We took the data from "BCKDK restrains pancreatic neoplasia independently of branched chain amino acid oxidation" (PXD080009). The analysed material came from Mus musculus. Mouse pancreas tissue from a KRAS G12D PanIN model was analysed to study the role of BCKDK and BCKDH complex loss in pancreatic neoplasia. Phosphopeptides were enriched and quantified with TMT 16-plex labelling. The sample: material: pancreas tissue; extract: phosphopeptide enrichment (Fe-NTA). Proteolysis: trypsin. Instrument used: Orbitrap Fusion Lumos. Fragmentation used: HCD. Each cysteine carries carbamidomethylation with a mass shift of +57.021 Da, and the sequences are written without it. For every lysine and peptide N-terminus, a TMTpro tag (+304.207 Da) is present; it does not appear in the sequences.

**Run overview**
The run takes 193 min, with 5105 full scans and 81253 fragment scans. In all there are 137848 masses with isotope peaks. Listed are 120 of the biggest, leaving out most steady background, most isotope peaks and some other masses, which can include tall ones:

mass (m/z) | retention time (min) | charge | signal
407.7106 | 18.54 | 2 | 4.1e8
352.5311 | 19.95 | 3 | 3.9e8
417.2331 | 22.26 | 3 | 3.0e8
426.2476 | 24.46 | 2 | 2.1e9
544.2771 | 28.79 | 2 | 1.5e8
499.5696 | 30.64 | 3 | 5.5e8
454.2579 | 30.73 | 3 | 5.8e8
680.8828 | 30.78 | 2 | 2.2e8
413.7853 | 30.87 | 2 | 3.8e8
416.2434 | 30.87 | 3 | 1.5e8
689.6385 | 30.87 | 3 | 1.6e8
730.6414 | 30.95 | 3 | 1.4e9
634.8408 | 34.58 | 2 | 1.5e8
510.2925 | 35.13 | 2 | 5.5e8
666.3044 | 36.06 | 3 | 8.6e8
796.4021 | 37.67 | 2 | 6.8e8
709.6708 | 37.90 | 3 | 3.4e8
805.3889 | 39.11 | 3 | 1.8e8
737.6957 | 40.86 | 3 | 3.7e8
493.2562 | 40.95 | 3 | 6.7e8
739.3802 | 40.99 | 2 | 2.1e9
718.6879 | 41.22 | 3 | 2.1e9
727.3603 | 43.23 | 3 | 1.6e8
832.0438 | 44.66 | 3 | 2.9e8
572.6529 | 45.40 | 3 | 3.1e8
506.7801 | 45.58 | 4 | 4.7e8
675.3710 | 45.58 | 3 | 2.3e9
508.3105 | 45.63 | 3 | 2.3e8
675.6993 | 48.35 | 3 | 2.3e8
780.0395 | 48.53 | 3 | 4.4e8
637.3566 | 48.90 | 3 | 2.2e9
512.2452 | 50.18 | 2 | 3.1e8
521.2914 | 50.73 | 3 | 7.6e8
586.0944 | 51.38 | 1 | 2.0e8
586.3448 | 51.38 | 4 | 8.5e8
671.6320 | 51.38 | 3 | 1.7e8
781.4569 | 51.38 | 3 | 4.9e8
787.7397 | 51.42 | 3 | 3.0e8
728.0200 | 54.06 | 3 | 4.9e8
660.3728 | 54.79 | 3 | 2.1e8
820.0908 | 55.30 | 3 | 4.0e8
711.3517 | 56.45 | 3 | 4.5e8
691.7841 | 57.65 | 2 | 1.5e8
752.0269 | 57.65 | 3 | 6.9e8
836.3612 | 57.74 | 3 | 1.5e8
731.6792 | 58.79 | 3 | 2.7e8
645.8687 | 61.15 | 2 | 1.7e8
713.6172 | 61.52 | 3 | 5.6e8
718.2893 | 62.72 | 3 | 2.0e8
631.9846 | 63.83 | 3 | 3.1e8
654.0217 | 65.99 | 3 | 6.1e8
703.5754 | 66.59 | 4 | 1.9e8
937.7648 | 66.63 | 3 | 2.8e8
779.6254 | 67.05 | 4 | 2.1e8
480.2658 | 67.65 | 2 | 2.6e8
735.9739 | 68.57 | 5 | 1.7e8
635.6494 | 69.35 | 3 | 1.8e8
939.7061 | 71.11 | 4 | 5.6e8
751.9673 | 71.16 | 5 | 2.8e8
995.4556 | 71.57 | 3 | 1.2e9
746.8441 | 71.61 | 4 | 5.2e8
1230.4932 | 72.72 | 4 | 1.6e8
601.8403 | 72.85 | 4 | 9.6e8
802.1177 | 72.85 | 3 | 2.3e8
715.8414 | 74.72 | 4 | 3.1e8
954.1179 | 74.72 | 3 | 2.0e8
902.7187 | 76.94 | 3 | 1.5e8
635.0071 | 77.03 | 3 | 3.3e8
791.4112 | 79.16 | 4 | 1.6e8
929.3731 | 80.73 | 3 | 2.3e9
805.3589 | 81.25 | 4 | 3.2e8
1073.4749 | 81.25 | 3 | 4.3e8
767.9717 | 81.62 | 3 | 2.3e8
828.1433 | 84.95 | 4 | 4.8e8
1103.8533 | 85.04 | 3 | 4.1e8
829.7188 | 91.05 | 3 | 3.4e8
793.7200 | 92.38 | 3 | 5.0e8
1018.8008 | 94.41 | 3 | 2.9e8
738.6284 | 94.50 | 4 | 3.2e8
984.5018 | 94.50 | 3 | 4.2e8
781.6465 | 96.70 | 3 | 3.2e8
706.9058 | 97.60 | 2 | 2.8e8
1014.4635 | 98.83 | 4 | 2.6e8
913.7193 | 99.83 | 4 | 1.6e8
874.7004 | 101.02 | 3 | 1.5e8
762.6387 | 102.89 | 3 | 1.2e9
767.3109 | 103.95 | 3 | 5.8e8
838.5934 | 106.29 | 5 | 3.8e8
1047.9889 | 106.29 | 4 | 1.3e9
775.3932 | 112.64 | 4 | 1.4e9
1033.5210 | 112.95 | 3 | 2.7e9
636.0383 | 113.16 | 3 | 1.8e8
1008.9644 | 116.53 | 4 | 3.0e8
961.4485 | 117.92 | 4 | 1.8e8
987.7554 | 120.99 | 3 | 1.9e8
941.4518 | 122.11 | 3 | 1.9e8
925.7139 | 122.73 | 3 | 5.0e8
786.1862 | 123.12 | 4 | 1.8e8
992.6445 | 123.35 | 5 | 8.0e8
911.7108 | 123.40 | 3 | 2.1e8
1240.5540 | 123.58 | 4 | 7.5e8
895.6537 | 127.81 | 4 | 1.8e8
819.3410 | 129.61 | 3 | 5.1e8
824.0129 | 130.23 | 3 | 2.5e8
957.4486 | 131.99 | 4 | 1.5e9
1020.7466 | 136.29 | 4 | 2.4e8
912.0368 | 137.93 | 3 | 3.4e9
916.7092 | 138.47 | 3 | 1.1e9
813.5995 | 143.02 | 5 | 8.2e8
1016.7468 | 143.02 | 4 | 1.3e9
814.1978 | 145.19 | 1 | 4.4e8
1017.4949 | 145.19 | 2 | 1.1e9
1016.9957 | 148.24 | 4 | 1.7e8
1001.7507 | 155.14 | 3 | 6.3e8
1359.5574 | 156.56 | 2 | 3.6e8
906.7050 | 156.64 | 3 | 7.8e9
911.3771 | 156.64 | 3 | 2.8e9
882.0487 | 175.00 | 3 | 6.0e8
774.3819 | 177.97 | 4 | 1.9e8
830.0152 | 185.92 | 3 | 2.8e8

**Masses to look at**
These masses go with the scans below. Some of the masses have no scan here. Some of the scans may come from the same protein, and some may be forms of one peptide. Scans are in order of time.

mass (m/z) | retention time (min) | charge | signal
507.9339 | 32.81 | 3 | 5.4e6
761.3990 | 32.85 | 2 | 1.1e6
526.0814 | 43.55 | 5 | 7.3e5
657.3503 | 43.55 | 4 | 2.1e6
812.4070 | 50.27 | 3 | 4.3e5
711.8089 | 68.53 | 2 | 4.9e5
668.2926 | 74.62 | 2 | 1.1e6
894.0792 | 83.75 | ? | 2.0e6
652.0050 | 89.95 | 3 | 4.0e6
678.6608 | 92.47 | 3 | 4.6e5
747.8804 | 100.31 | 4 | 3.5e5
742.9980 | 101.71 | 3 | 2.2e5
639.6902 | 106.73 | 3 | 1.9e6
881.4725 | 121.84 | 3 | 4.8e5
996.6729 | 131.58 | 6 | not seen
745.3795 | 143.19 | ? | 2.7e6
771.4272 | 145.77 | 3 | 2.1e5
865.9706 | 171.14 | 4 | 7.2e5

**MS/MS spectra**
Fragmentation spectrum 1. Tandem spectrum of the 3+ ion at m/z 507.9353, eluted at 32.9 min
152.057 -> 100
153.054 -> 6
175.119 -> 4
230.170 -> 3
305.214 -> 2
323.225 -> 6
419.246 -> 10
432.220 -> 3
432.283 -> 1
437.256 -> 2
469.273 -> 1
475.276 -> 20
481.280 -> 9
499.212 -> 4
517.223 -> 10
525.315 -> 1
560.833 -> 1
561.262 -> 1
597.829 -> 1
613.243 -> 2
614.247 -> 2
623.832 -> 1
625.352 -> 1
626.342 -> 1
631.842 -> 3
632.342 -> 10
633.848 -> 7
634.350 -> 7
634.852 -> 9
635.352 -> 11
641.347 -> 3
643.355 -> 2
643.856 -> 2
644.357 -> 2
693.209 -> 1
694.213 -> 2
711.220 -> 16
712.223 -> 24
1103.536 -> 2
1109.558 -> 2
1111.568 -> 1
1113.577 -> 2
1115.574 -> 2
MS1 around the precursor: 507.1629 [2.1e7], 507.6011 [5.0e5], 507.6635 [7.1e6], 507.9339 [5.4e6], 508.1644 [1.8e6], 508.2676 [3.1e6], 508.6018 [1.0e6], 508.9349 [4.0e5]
What each peak is:
- 175.119: y1
- 305.214: cleaved tag
- 432.220: y4
- 432.283: b3-H3PO4^2+
- 475.276: precursor-H3PO4^3+
- 481.280: b3^2+
- 525.315: b5-H3PO4^2+
- 560.833: b6-H3PO4^2+
- 561.262: y5
- 625.352: b7-H3PO4^2+
Matches: {"KGS[+79.9663]EGAER": "probable, 90%"}

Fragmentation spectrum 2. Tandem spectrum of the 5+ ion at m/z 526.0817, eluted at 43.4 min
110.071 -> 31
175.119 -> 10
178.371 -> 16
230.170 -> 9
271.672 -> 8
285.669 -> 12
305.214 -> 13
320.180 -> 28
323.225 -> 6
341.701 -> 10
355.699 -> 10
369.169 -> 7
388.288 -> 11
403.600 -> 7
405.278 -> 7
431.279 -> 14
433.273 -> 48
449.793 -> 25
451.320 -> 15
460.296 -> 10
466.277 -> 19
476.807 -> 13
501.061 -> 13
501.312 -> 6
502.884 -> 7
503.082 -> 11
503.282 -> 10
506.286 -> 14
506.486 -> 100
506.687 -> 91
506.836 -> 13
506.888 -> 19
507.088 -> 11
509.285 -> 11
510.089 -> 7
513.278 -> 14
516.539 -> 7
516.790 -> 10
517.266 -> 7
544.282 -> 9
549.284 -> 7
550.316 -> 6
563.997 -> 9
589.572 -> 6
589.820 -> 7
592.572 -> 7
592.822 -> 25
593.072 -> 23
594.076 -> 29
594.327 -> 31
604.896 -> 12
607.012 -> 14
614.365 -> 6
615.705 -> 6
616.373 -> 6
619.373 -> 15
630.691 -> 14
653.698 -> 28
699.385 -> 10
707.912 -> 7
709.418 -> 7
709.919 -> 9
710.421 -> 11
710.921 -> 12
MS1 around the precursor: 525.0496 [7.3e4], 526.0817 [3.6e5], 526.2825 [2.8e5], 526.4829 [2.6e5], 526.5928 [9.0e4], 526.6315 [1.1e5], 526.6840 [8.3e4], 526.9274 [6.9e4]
What each peak is:
- 110.071: Imm-H
- 175.119: y1
- 285.669: b2^2+
- 305.214: cleaved tag
- 320.180: b3-H3PO4^2+
- 355.699: b4-H3PO4^2+
- 369.169: b3^2+
- 405.278: a1
- 433.273: b1
- 449.793: y5^2+
- 466.277: y4
- 506.486: precursor-H3PO4^5+
- 506.687: precursor-H3PO4^5+ iso1
- 506.888: precursor-H3PO4^5+ iso2
- 507.088: precursor-H3PO4^5+ iso3
- 563.997: y9^3+
- 607.012: y10^3+
- 630.691: y11^3+
Matches: {"QHS[+79.9663]AEDKEDKPPPR": "secure, 99%"}

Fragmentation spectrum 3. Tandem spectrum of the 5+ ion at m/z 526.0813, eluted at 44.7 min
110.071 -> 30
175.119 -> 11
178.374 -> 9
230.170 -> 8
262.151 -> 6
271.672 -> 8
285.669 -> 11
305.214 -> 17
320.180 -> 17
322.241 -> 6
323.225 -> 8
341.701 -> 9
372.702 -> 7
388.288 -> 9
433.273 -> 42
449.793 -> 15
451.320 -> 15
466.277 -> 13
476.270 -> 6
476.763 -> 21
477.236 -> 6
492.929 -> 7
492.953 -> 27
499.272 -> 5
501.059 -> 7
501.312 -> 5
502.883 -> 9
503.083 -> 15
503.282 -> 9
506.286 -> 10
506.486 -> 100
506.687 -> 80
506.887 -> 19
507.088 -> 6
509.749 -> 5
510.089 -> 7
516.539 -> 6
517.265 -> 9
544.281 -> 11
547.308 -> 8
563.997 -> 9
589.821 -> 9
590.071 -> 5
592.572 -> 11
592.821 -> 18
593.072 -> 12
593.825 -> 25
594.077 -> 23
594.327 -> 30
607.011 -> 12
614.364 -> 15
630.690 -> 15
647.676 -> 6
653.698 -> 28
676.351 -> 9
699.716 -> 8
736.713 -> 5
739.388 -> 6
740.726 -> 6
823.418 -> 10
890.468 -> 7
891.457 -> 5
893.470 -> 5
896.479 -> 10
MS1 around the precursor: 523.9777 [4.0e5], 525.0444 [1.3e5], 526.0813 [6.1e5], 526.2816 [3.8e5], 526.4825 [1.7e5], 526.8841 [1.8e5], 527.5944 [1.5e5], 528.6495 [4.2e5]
The same precursor as scan 2. Shared peaks include that scan's b1, b2^2+, y1, y4, y5^2+, y9^3+, y10^3+ and y11^3+.
What each peak is:
- 110.071: Imm-H
- 175.119: y1
- 285.669: b2^2+
- 305.214: cleaved tag
- 320.180: b3-H3PO4^2+
- 433.273: b1
- 449.793: y5^2+
- 466.277: y4
- 506.486: precursor-H3PO4^5+
- 506.687: precursor-H3PO4^5+ iso1
- 506.887: precursor-H3PO4^5+ iso2
- 507.088: precursor-H3PO4^5+ iso3
- 563.997: y9^3+
- 607.011: y10^3+
- 630.690: y11^3+
Matches: {"QHS[+79.9663]AEDKEDKPPPR": "secure, 99%"}

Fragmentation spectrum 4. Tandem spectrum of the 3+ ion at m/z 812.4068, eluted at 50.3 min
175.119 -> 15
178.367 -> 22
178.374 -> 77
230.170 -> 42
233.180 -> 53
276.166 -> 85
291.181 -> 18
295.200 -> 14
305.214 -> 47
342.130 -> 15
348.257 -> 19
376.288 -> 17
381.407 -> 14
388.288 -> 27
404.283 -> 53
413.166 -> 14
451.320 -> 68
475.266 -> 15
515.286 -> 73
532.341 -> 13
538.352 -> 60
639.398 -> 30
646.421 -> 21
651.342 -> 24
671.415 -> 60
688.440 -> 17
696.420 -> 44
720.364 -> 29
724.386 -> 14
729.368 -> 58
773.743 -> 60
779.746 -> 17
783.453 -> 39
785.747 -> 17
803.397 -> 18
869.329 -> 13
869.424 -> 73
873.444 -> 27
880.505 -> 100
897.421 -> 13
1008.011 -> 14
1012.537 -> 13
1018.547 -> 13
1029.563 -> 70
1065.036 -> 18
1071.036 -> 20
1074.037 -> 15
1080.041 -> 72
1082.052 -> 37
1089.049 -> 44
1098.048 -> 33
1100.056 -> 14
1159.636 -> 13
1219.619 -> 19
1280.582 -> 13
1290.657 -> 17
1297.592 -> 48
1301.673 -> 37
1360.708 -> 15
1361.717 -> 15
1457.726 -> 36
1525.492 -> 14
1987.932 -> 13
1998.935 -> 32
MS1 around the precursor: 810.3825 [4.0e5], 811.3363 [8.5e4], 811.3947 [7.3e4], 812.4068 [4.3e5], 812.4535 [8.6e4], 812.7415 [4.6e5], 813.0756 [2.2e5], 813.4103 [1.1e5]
What each peak is:
- 305.214: cleaved tag
- 342.130: PED internal
- 376.288: a1
- 404.283: b1
- 413.166: PEDA internal
- 451.320: y1
- 475.266: y7-H3PO4^2+
- 515.286: b6^2+
- 532.341: b2
- 538.352: y2
- 639.398: y3
- 651.342: b10^2+
- 671.415: b3-NH3
- 688.440: b3
- 696.420: y4
- 729.368: b12-H3PO4^2+
- 779.746: precursor-H3PO4^3+
- 783.453: y5
- 880.505: y6
- 1012.537: b6-NH3
- 1029.563: b6
- 1301.673: b10
- 1457.726: b12-H3PO4
Matches: {"VQRPEDASGGSS[+79.9663]PSGTSK": "probable, 95%"}

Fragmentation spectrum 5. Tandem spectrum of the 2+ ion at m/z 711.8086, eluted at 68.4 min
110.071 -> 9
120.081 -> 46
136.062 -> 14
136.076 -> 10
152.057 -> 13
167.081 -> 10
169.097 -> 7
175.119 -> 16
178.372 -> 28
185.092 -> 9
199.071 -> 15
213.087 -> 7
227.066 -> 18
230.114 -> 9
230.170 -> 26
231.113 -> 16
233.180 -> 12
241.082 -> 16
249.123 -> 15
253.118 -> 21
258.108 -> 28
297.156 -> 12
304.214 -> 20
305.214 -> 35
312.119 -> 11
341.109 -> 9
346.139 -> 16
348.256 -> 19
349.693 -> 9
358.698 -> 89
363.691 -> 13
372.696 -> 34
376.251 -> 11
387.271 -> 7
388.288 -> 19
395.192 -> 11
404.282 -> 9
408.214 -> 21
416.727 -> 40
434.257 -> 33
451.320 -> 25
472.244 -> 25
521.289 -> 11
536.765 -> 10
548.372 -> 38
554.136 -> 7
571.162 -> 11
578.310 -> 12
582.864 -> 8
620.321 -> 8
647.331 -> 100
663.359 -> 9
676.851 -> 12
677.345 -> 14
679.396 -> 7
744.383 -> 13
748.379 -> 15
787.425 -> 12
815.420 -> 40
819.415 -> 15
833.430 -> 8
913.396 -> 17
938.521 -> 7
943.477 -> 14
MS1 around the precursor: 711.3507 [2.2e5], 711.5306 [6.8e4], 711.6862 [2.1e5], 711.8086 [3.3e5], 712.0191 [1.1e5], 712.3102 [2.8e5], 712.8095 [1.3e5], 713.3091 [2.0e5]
What each peak is:
- 120.081: Imm-F
- 253.118: y2
- 297.156: PAQ internal
- 305.214: cleaved tag
- 434.257: b1
- 521.289: b2
- 578.310: b3
- 647.331: b4-H3PO4
- 744.383: b5-H3PO4
- 815.420: b6-H3PO4
- 913.396: b6
- 943.477: b7-H3PO4
Matches: {"ESGS[+79.9663]PAQEFS": "secure, 99%"}

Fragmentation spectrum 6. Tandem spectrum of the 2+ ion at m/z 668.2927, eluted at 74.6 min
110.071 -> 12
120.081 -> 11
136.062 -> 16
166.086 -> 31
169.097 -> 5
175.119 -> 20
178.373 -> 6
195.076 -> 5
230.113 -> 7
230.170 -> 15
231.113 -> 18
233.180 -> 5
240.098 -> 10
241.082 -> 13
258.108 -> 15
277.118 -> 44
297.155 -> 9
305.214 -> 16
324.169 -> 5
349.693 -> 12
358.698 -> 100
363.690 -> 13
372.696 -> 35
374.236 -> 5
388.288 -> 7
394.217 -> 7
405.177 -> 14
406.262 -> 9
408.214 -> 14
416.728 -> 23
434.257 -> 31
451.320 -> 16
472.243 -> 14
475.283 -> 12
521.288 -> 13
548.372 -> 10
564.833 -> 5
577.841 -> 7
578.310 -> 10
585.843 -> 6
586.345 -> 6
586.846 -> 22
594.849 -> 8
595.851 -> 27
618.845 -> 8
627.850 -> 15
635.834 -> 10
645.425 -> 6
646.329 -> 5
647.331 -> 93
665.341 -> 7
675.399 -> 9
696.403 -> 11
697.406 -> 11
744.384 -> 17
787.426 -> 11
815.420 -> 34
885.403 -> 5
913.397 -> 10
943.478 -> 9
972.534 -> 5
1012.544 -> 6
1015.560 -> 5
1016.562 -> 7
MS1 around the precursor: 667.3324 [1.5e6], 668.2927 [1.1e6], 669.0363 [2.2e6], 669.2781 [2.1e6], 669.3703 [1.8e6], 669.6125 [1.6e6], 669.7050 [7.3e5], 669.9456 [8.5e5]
Compared with scan 5, the neutral mass is about 87.03 Da lighter. Shared peaks include scan 5's b1, b2, b3 and b6. Moved by the same mass: that scan's y2 to 166.086 (y1 here).
What each peak is:
- 120.081: Imm-F
- 166.086: y1
- 277.118: y2-H2O
- 297.155: PAQ internal
- 305.214: cleaved tag
- 405.177: y3-H2O
- 406.262: a1
- 434.257: b1
- 521.288: b2
- 578.310: b3
- 647.331: b4-H3PO4
- 744.384: b5-H3PO4
- 815.420: b6-H3PO4
- 885.403: a6
- 913.397: b6
- 943.478: b7-H3PO4
Matches: {"ESGS[+79.9663]PAQEF": "secure, 99%"}

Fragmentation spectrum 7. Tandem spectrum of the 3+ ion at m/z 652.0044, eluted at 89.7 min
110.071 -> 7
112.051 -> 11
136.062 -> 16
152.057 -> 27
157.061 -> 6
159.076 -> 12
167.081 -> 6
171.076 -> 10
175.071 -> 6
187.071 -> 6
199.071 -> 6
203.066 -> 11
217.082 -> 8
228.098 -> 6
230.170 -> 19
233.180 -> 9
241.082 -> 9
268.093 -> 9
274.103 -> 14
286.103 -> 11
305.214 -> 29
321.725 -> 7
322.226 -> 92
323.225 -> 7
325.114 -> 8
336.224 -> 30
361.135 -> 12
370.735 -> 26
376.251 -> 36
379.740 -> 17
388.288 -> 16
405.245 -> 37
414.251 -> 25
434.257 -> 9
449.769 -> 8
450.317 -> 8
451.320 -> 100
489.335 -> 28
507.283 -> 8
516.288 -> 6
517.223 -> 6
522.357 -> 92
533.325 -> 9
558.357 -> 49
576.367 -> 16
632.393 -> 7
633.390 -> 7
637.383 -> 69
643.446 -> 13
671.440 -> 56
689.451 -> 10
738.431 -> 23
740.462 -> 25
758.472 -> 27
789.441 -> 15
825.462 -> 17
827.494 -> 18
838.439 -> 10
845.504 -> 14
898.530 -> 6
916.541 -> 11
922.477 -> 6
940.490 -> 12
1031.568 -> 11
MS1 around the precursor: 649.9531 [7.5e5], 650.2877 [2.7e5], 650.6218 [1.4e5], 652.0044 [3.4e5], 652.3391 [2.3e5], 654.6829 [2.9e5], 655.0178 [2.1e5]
What each peak is:
- 157.061: SS-H2O internal
- 159.076: SA internal
- 175.071: SS internal
- 187.071: AD internal
- 199.071: TD-H2O internal
- 203.066: DS internal
- 217.082: TD internal
- 274.103: SAD internal
- 305.214: cleaved tag
- 361.135: SSAD internal
- 376.251: b1
- 451.320: y1
- 489.335: b2
- 522.357: y2
- 558.357: b3-H3PO4
- 637.383: y3
- 671.440: b4-H3PO4
- 738.431: y4
- 758.472: b5-H3PO4
- 825.462: y5
- 838.439: b5-H2O
- 845.504: b6-H3PO4
- 916.541: b7-H3PO4
- 922.477: y6-H2O
- 940.490: y6
- 1031.568: b8-H3PO4
Matches: {"ALS[+79.9663]LSSADSTDAK": "uncertain, 55%", "ALSLS[+79.9663]SADSTDAK": "uncertain, 40%"}
Too few site-determining ions to place the modification firmly.

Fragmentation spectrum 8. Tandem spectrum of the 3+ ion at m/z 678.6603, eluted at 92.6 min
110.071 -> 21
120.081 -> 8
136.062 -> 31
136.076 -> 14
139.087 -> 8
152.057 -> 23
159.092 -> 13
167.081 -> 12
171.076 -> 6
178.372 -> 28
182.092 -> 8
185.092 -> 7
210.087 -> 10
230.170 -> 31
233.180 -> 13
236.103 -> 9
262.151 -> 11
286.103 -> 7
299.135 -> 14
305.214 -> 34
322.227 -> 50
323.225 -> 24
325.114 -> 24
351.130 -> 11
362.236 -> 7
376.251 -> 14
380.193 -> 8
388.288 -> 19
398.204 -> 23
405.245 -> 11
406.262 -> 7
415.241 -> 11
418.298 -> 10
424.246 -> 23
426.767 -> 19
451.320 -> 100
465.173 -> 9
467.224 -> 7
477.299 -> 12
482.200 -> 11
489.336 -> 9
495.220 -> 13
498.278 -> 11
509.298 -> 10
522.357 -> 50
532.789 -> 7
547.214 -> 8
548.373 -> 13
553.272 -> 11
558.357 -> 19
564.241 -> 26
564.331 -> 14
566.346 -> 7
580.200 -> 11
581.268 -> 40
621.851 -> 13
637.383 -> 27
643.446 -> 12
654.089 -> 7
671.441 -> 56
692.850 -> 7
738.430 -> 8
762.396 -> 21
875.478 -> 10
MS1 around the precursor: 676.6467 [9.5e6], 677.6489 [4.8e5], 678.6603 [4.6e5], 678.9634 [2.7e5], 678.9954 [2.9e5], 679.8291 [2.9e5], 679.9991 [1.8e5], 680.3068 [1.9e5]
What each peak is:
- 305.214: cleaved tag
- 376.251: b1
- 451.320: y1
- 489.336: b2
- 522.357: y2
- 558.357: b3-H3PO4
- 637.383: y3
- 671.441: b4-H3PO4
- 738.430: y4
Matches: {"ALS[+79.9663]LSS[+79.9663]ADSTDAK": "uncertain, 45%", "ALS[+79.9663]LS[+79.9663]SADSTDAK": "outside chance, 30%", "ALS[+79.9663]LSSADS[+79.9663]TDAK": "outside chance, 15%"}
Too few site-determining ions to place the modification firmly.

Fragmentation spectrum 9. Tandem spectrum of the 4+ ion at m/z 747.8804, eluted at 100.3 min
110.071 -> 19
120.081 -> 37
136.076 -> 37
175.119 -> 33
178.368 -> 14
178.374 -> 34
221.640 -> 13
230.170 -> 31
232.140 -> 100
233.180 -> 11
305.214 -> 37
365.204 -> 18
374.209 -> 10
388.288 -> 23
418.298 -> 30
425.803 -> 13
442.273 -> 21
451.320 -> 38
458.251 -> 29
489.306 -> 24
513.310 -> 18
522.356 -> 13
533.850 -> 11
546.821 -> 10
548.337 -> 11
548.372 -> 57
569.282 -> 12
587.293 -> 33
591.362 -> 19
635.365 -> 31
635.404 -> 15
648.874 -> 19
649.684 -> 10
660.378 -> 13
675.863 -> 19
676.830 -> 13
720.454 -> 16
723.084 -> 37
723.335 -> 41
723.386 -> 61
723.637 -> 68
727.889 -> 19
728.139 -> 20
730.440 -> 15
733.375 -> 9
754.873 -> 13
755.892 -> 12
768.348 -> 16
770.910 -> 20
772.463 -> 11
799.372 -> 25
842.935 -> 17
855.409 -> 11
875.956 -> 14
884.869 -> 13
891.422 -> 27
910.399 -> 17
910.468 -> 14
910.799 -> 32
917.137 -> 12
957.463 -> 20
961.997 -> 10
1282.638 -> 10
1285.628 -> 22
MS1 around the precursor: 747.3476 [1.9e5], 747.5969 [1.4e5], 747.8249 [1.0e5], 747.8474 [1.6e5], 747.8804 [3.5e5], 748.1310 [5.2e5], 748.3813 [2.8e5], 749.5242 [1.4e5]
What each peak is:
- 120.081: Imm-F
- 175.119: y1
- 232.140: y2
- 305.214: cleaved tag
- 418.298: b1
- 425.803: b2^2+
- 489.306: y6^2+
- 533.850: b4-H3PO4^2+
- 546.821: y7^2+
- 591.362: b5-H3PO4^2+
- 648.874: b6-H3PO4^2+
- 675.863: y9^2+
- 723.386: precursor-H3PO4^4+
- 723.637: precursor-H3PO4^4+ iso1
- 733.375: y10^2+
- 770.910: b8-H3PO4^2+
- 855.409: y12^2+
- 957.463: b11-H3PO4^2+
Matches: {"LKFS[+79.9663]DDEDEEDVVKDGR": "secure, 99%"}

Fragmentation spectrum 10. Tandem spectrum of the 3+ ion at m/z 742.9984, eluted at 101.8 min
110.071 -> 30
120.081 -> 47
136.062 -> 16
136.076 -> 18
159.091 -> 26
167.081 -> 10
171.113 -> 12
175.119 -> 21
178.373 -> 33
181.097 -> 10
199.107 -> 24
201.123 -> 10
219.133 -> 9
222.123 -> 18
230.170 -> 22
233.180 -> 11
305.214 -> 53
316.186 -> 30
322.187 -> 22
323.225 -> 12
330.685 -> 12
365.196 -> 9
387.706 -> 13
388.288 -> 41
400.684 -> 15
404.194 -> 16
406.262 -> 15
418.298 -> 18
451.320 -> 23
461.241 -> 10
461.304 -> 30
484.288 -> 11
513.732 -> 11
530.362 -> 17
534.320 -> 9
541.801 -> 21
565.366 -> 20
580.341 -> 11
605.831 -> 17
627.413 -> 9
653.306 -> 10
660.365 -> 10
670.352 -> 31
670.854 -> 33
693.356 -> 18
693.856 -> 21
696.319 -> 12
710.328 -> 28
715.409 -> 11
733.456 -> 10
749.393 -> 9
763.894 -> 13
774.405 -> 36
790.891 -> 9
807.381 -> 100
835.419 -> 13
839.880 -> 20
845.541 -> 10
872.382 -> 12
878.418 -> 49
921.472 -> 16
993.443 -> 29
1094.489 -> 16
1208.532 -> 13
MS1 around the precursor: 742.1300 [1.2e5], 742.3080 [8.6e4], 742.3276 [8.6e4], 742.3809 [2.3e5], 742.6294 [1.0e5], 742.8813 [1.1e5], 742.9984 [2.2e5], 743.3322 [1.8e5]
What each peak is:
- 120.081: Imm-F
- 175.119: y1
- 305.214: cleaved tag
- 322.187: y2
- 404.194: y7^2+
- 406.262: b1
- 534.320: b2
- 653.306: y5
- 660.365: b4-H3PO4
- 710.328: y6
- 774.405: b5-H3PO4
- 807.381: y7
- 872.382: b5
- 878.418: y8
- 921.472: b6-H3PO4
- 993.443: y9
- 1094.489: y10
- 1208.532: y11
Matches: {"TQS[+79.9663]GNFNTDAPGMAEFR": "secure, 99%"}

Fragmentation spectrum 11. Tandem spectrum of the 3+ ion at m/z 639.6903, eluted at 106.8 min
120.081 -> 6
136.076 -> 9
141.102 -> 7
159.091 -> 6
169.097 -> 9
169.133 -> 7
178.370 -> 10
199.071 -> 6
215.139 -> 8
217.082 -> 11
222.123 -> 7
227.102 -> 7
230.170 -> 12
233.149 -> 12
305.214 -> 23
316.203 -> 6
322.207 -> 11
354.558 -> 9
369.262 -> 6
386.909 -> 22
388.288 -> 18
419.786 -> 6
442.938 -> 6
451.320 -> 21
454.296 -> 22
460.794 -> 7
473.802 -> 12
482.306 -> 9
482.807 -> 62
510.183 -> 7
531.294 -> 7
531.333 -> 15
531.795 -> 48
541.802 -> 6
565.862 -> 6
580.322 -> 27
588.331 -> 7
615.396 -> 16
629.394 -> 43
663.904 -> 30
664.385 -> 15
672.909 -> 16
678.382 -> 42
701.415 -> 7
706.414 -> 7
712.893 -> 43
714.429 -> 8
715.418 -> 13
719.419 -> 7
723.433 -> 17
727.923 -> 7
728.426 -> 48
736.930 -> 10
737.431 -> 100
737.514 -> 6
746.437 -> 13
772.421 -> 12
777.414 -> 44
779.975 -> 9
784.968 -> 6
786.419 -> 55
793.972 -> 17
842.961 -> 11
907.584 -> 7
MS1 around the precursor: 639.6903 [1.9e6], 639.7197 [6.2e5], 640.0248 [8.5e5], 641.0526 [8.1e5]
What each peak is: no ion series assigned
Matches: no confident match

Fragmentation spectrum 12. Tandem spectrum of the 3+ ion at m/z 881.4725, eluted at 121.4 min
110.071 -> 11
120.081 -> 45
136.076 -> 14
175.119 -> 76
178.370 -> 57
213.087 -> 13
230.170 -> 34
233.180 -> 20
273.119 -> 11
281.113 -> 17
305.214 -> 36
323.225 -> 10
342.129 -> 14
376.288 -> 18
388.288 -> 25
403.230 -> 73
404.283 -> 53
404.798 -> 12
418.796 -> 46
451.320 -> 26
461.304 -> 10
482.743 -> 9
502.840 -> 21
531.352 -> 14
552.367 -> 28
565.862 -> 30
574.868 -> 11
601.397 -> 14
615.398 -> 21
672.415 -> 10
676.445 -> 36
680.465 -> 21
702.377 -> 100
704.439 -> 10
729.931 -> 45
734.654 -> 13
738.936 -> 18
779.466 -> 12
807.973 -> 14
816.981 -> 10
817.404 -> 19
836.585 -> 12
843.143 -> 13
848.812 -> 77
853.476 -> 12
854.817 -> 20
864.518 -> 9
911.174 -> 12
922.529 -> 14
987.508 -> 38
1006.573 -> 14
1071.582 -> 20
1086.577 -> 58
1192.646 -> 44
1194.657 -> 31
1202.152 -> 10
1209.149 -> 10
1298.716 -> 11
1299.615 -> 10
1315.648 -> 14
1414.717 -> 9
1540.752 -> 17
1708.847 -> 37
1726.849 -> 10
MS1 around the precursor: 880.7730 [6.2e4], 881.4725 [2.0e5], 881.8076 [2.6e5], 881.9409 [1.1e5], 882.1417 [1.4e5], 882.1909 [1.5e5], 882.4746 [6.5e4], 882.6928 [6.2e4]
What each peak is:
- 175.119: y1
- 273.119: y2-NH3
- 305.214: cleaved tag
- 376.288: a1
- 403.230: y3
- 404.283: b1
- 418.796: b2^2+
- 502.840: b4^2+
- 531.352: b5^2+
- 565.862: b6-H3PO4^2+
- 601.397: KPA internal
- 615.398: b7-H3PO4^2+
- 672.415: b8-H3PO4^2+
- 702.377: y6
- 729.931: b9-H3PO4^2+
- 779.466: b10-H3PO4^2+
- 807.973: b11-H3PO4^2+
- 817.404: y7
- 836.585: b2
- 848.812: precursor-H3PO4^3+
- 864.518: b12-H3PO4^2+
- 987.508: y9
- 1086.577: y10
- 1315.648: y12
- 1414.717: y13
- 1540.752: y15-H3PO4
- 1708.847: y17-H3PO4
Matches: {"VKPAGS[+79.9663]VNDVGLDALDLDR": "secure, 99%"}

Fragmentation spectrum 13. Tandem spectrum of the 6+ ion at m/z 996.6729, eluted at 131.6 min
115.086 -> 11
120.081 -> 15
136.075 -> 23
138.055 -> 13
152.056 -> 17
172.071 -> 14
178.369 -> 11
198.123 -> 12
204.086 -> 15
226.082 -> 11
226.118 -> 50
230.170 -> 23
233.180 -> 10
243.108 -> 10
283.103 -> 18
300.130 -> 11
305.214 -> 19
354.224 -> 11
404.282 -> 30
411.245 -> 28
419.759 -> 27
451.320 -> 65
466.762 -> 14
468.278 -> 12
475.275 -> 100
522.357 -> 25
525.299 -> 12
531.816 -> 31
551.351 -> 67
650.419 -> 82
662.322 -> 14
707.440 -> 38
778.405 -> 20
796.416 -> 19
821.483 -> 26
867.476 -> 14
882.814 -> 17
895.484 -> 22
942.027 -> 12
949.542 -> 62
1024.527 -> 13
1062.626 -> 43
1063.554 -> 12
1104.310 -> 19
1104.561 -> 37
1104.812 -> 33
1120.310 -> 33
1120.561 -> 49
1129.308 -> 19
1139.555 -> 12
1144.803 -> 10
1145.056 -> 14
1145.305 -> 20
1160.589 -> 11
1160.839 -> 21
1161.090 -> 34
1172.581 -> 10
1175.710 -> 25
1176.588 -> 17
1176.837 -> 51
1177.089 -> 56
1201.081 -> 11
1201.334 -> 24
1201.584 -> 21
What each peak is:
- 136.075: Imm-Y
- 305.214: cleaved tag
- 451.320: y1
- 468.278: b1
- 796.416: b12^2+
- 895.484: b14^2+
Matches: {"YELHAATDTTPSVVVHVCESDQENEEEEEEMERMKRPKPK with an M+1 precursor": "uncertain, 55%"}

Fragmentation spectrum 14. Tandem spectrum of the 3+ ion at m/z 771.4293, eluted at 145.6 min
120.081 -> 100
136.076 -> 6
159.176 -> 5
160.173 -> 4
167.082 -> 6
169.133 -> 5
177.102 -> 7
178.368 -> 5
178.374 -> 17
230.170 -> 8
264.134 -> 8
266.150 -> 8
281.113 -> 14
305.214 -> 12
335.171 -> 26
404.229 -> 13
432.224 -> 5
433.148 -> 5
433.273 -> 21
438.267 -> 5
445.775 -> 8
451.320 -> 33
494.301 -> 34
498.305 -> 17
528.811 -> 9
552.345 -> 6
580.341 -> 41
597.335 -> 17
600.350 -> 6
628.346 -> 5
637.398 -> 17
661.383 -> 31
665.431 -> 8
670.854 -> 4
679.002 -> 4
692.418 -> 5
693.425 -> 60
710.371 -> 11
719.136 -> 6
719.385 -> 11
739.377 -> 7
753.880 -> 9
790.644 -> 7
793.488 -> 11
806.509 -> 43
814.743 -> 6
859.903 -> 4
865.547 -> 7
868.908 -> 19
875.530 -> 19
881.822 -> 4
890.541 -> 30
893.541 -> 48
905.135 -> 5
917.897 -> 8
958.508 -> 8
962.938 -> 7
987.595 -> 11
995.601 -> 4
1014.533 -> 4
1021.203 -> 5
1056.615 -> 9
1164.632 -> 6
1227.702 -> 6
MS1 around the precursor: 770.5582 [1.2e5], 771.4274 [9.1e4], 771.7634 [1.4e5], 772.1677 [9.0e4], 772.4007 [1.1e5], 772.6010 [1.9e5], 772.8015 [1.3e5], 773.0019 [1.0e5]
What each peak is:
- 120.081: Imm-F
- 266.150: PPA internal
- 305.214: cleaved tag
- 433.148: PPAS[+79.9663] internal
- 433.273: b1
- 445.775: y5^2+
- 451.320: y1
- 494.301: y6^2+
- 528.811: y7-H3PO4^2+
- 552.345: a2
- 580.341: b2
- 637.398: y2
- 661.383: y10-H3PO4^2+
- 665.431: a3
- 693.425: b3
- 710.371: y10^2+
- 753.880: y11^2+
- 793.488: y4
- 806.509: b4
- 865.547: a5
- 875.530: b5-H2O
- 890.541: y5
- 893.541: b5
- 987.595: y6
- 1056.615: y7-H3PO4
- 1227.702: b9-H3PO4
Matches: {"QFLISPPAS[+79.9663]PPVGWK": "secure, 99%"}

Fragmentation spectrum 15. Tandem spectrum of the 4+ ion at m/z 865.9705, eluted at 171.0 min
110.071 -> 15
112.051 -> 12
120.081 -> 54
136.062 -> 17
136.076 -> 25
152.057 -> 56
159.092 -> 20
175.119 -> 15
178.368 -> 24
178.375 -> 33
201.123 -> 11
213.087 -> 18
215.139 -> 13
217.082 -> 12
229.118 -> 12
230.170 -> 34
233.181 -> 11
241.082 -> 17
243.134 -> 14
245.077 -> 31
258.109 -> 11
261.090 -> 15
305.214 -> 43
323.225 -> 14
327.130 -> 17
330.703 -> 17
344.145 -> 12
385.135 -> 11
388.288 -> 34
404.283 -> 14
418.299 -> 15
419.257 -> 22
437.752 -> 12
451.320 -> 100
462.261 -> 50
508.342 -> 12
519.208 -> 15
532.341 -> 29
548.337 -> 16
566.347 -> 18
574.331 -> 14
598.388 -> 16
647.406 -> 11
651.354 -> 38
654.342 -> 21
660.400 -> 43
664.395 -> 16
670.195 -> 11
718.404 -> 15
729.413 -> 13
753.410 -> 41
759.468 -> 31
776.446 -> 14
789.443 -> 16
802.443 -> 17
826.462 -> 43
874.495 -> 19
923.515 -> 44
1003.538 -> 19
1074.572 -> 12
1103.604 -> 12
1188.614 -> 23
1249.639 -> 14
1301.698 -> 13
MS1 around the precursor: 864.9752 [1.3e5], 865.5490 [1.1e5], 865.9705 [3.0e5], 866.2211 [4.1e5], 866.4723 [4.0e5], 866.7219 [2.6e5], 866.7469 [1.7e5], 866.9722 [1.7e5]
What each peak is:
- 136.076: Imm-Y
- 159.092: Imm-W
- 305.214: cleaved tag
- 327.130: PDN internal
- 344.145: VDE internal
- 419.257: b1
- 451.320: y1
- 462.261: y5^2+
- 532.341: b2
- 548.337: y2-H2O
- 566.347: y2
- 660.400: b3
- 729.413: y3
- 759.468: b4
- 826.462: y4
- 874.495: b5
- 923.515: y5
- 1003.538: b6
- 1074.572: b7
- 1188.614: b8
- 1249.639: y8
- 1301.698: b9
Matches: {"NIQVDEANLLTWQGLIVPDNPPYDK": "secure, 99%"}

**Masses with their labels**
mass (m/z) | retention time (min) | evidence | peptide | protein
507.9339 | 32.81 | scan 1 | KGS[+79.9663]EGAER | Prrc2b
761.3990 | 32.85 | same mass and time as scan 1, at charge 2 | KGS[+79.9663]EGAER | Prrc2b
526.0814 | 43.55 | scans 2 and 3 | QHS[+79.9663]AEDKEDKPPPR | Prrc2b
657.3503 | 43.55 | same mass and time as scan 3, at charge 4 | QHS[+79.9663]AEDKEDKPPPR | Prrc2b
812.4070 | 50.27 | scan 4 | VQRPEDASGGSS[+79.9663]PSGTSK | Evl
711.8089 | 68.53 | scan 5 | ESGS[+79.9663]PAQEFS | Prrc2b
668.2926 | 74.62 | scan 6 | ESGS[+79.9663]PAQEF | Prrc2b
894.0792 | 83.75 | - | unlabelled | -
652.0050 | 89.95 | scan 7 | ALS[+79.9663]LSSADSTDAK (site uncertain) | Prrc2b
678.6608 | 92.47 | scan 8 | ALS[+79.9663]LSS[+79.9663]ADSTDAK (site uncertain) | Prrc2b
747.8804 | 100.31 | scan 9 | LKFS[+79.9663]DDEDEEDVVKDGR | Prrc2b
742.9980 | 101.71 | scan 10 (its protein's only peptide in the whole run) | TQS[+79.9663]GNFNTDAPGMAEFR | Ppfibp2 (rests on one peptide)
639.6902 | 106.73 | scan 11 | unlabelled | -
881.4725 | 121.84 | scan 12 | VKPAGS[+79.9663]VNDVGLDALDLDR | Evl
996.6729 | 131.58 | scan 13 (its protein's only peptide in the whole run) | YELHAATDTTPSVVVHVCESDQENEEEEEEMERMKRPKPK with an M+1 precursor (uncertain) | Rcan1, if the peptide is right (rests on one peptide)
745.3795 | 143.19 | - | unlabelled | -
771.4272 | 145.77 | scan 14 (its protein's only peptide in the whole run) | QFLISPPAS[+79.9663]PPVGWK | Rcan1 (or a close relative) (rests on one peptide)
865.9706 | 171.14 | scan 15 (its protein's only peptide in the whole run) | NIQVDEANLLTWQGLIVPDNPPYDK | Ube2l3 (rests on one peptide)

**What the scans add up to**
- Scans 1, 2, 3, 5, 6, 7, 8 and 9: 6 peptides of Protein PRRC2B (Prrc2b, Q7TPM1). These scans cover residues 384-400, 413-425, 477-490, 618-627 and 1068-1075 of its 1486 residues.
- Scans 4 and 12: 2 peptides of Ena/VASP-like protein (Evl, P70429). These scans cover residues 233-250 and 362-380 of its 414 residues.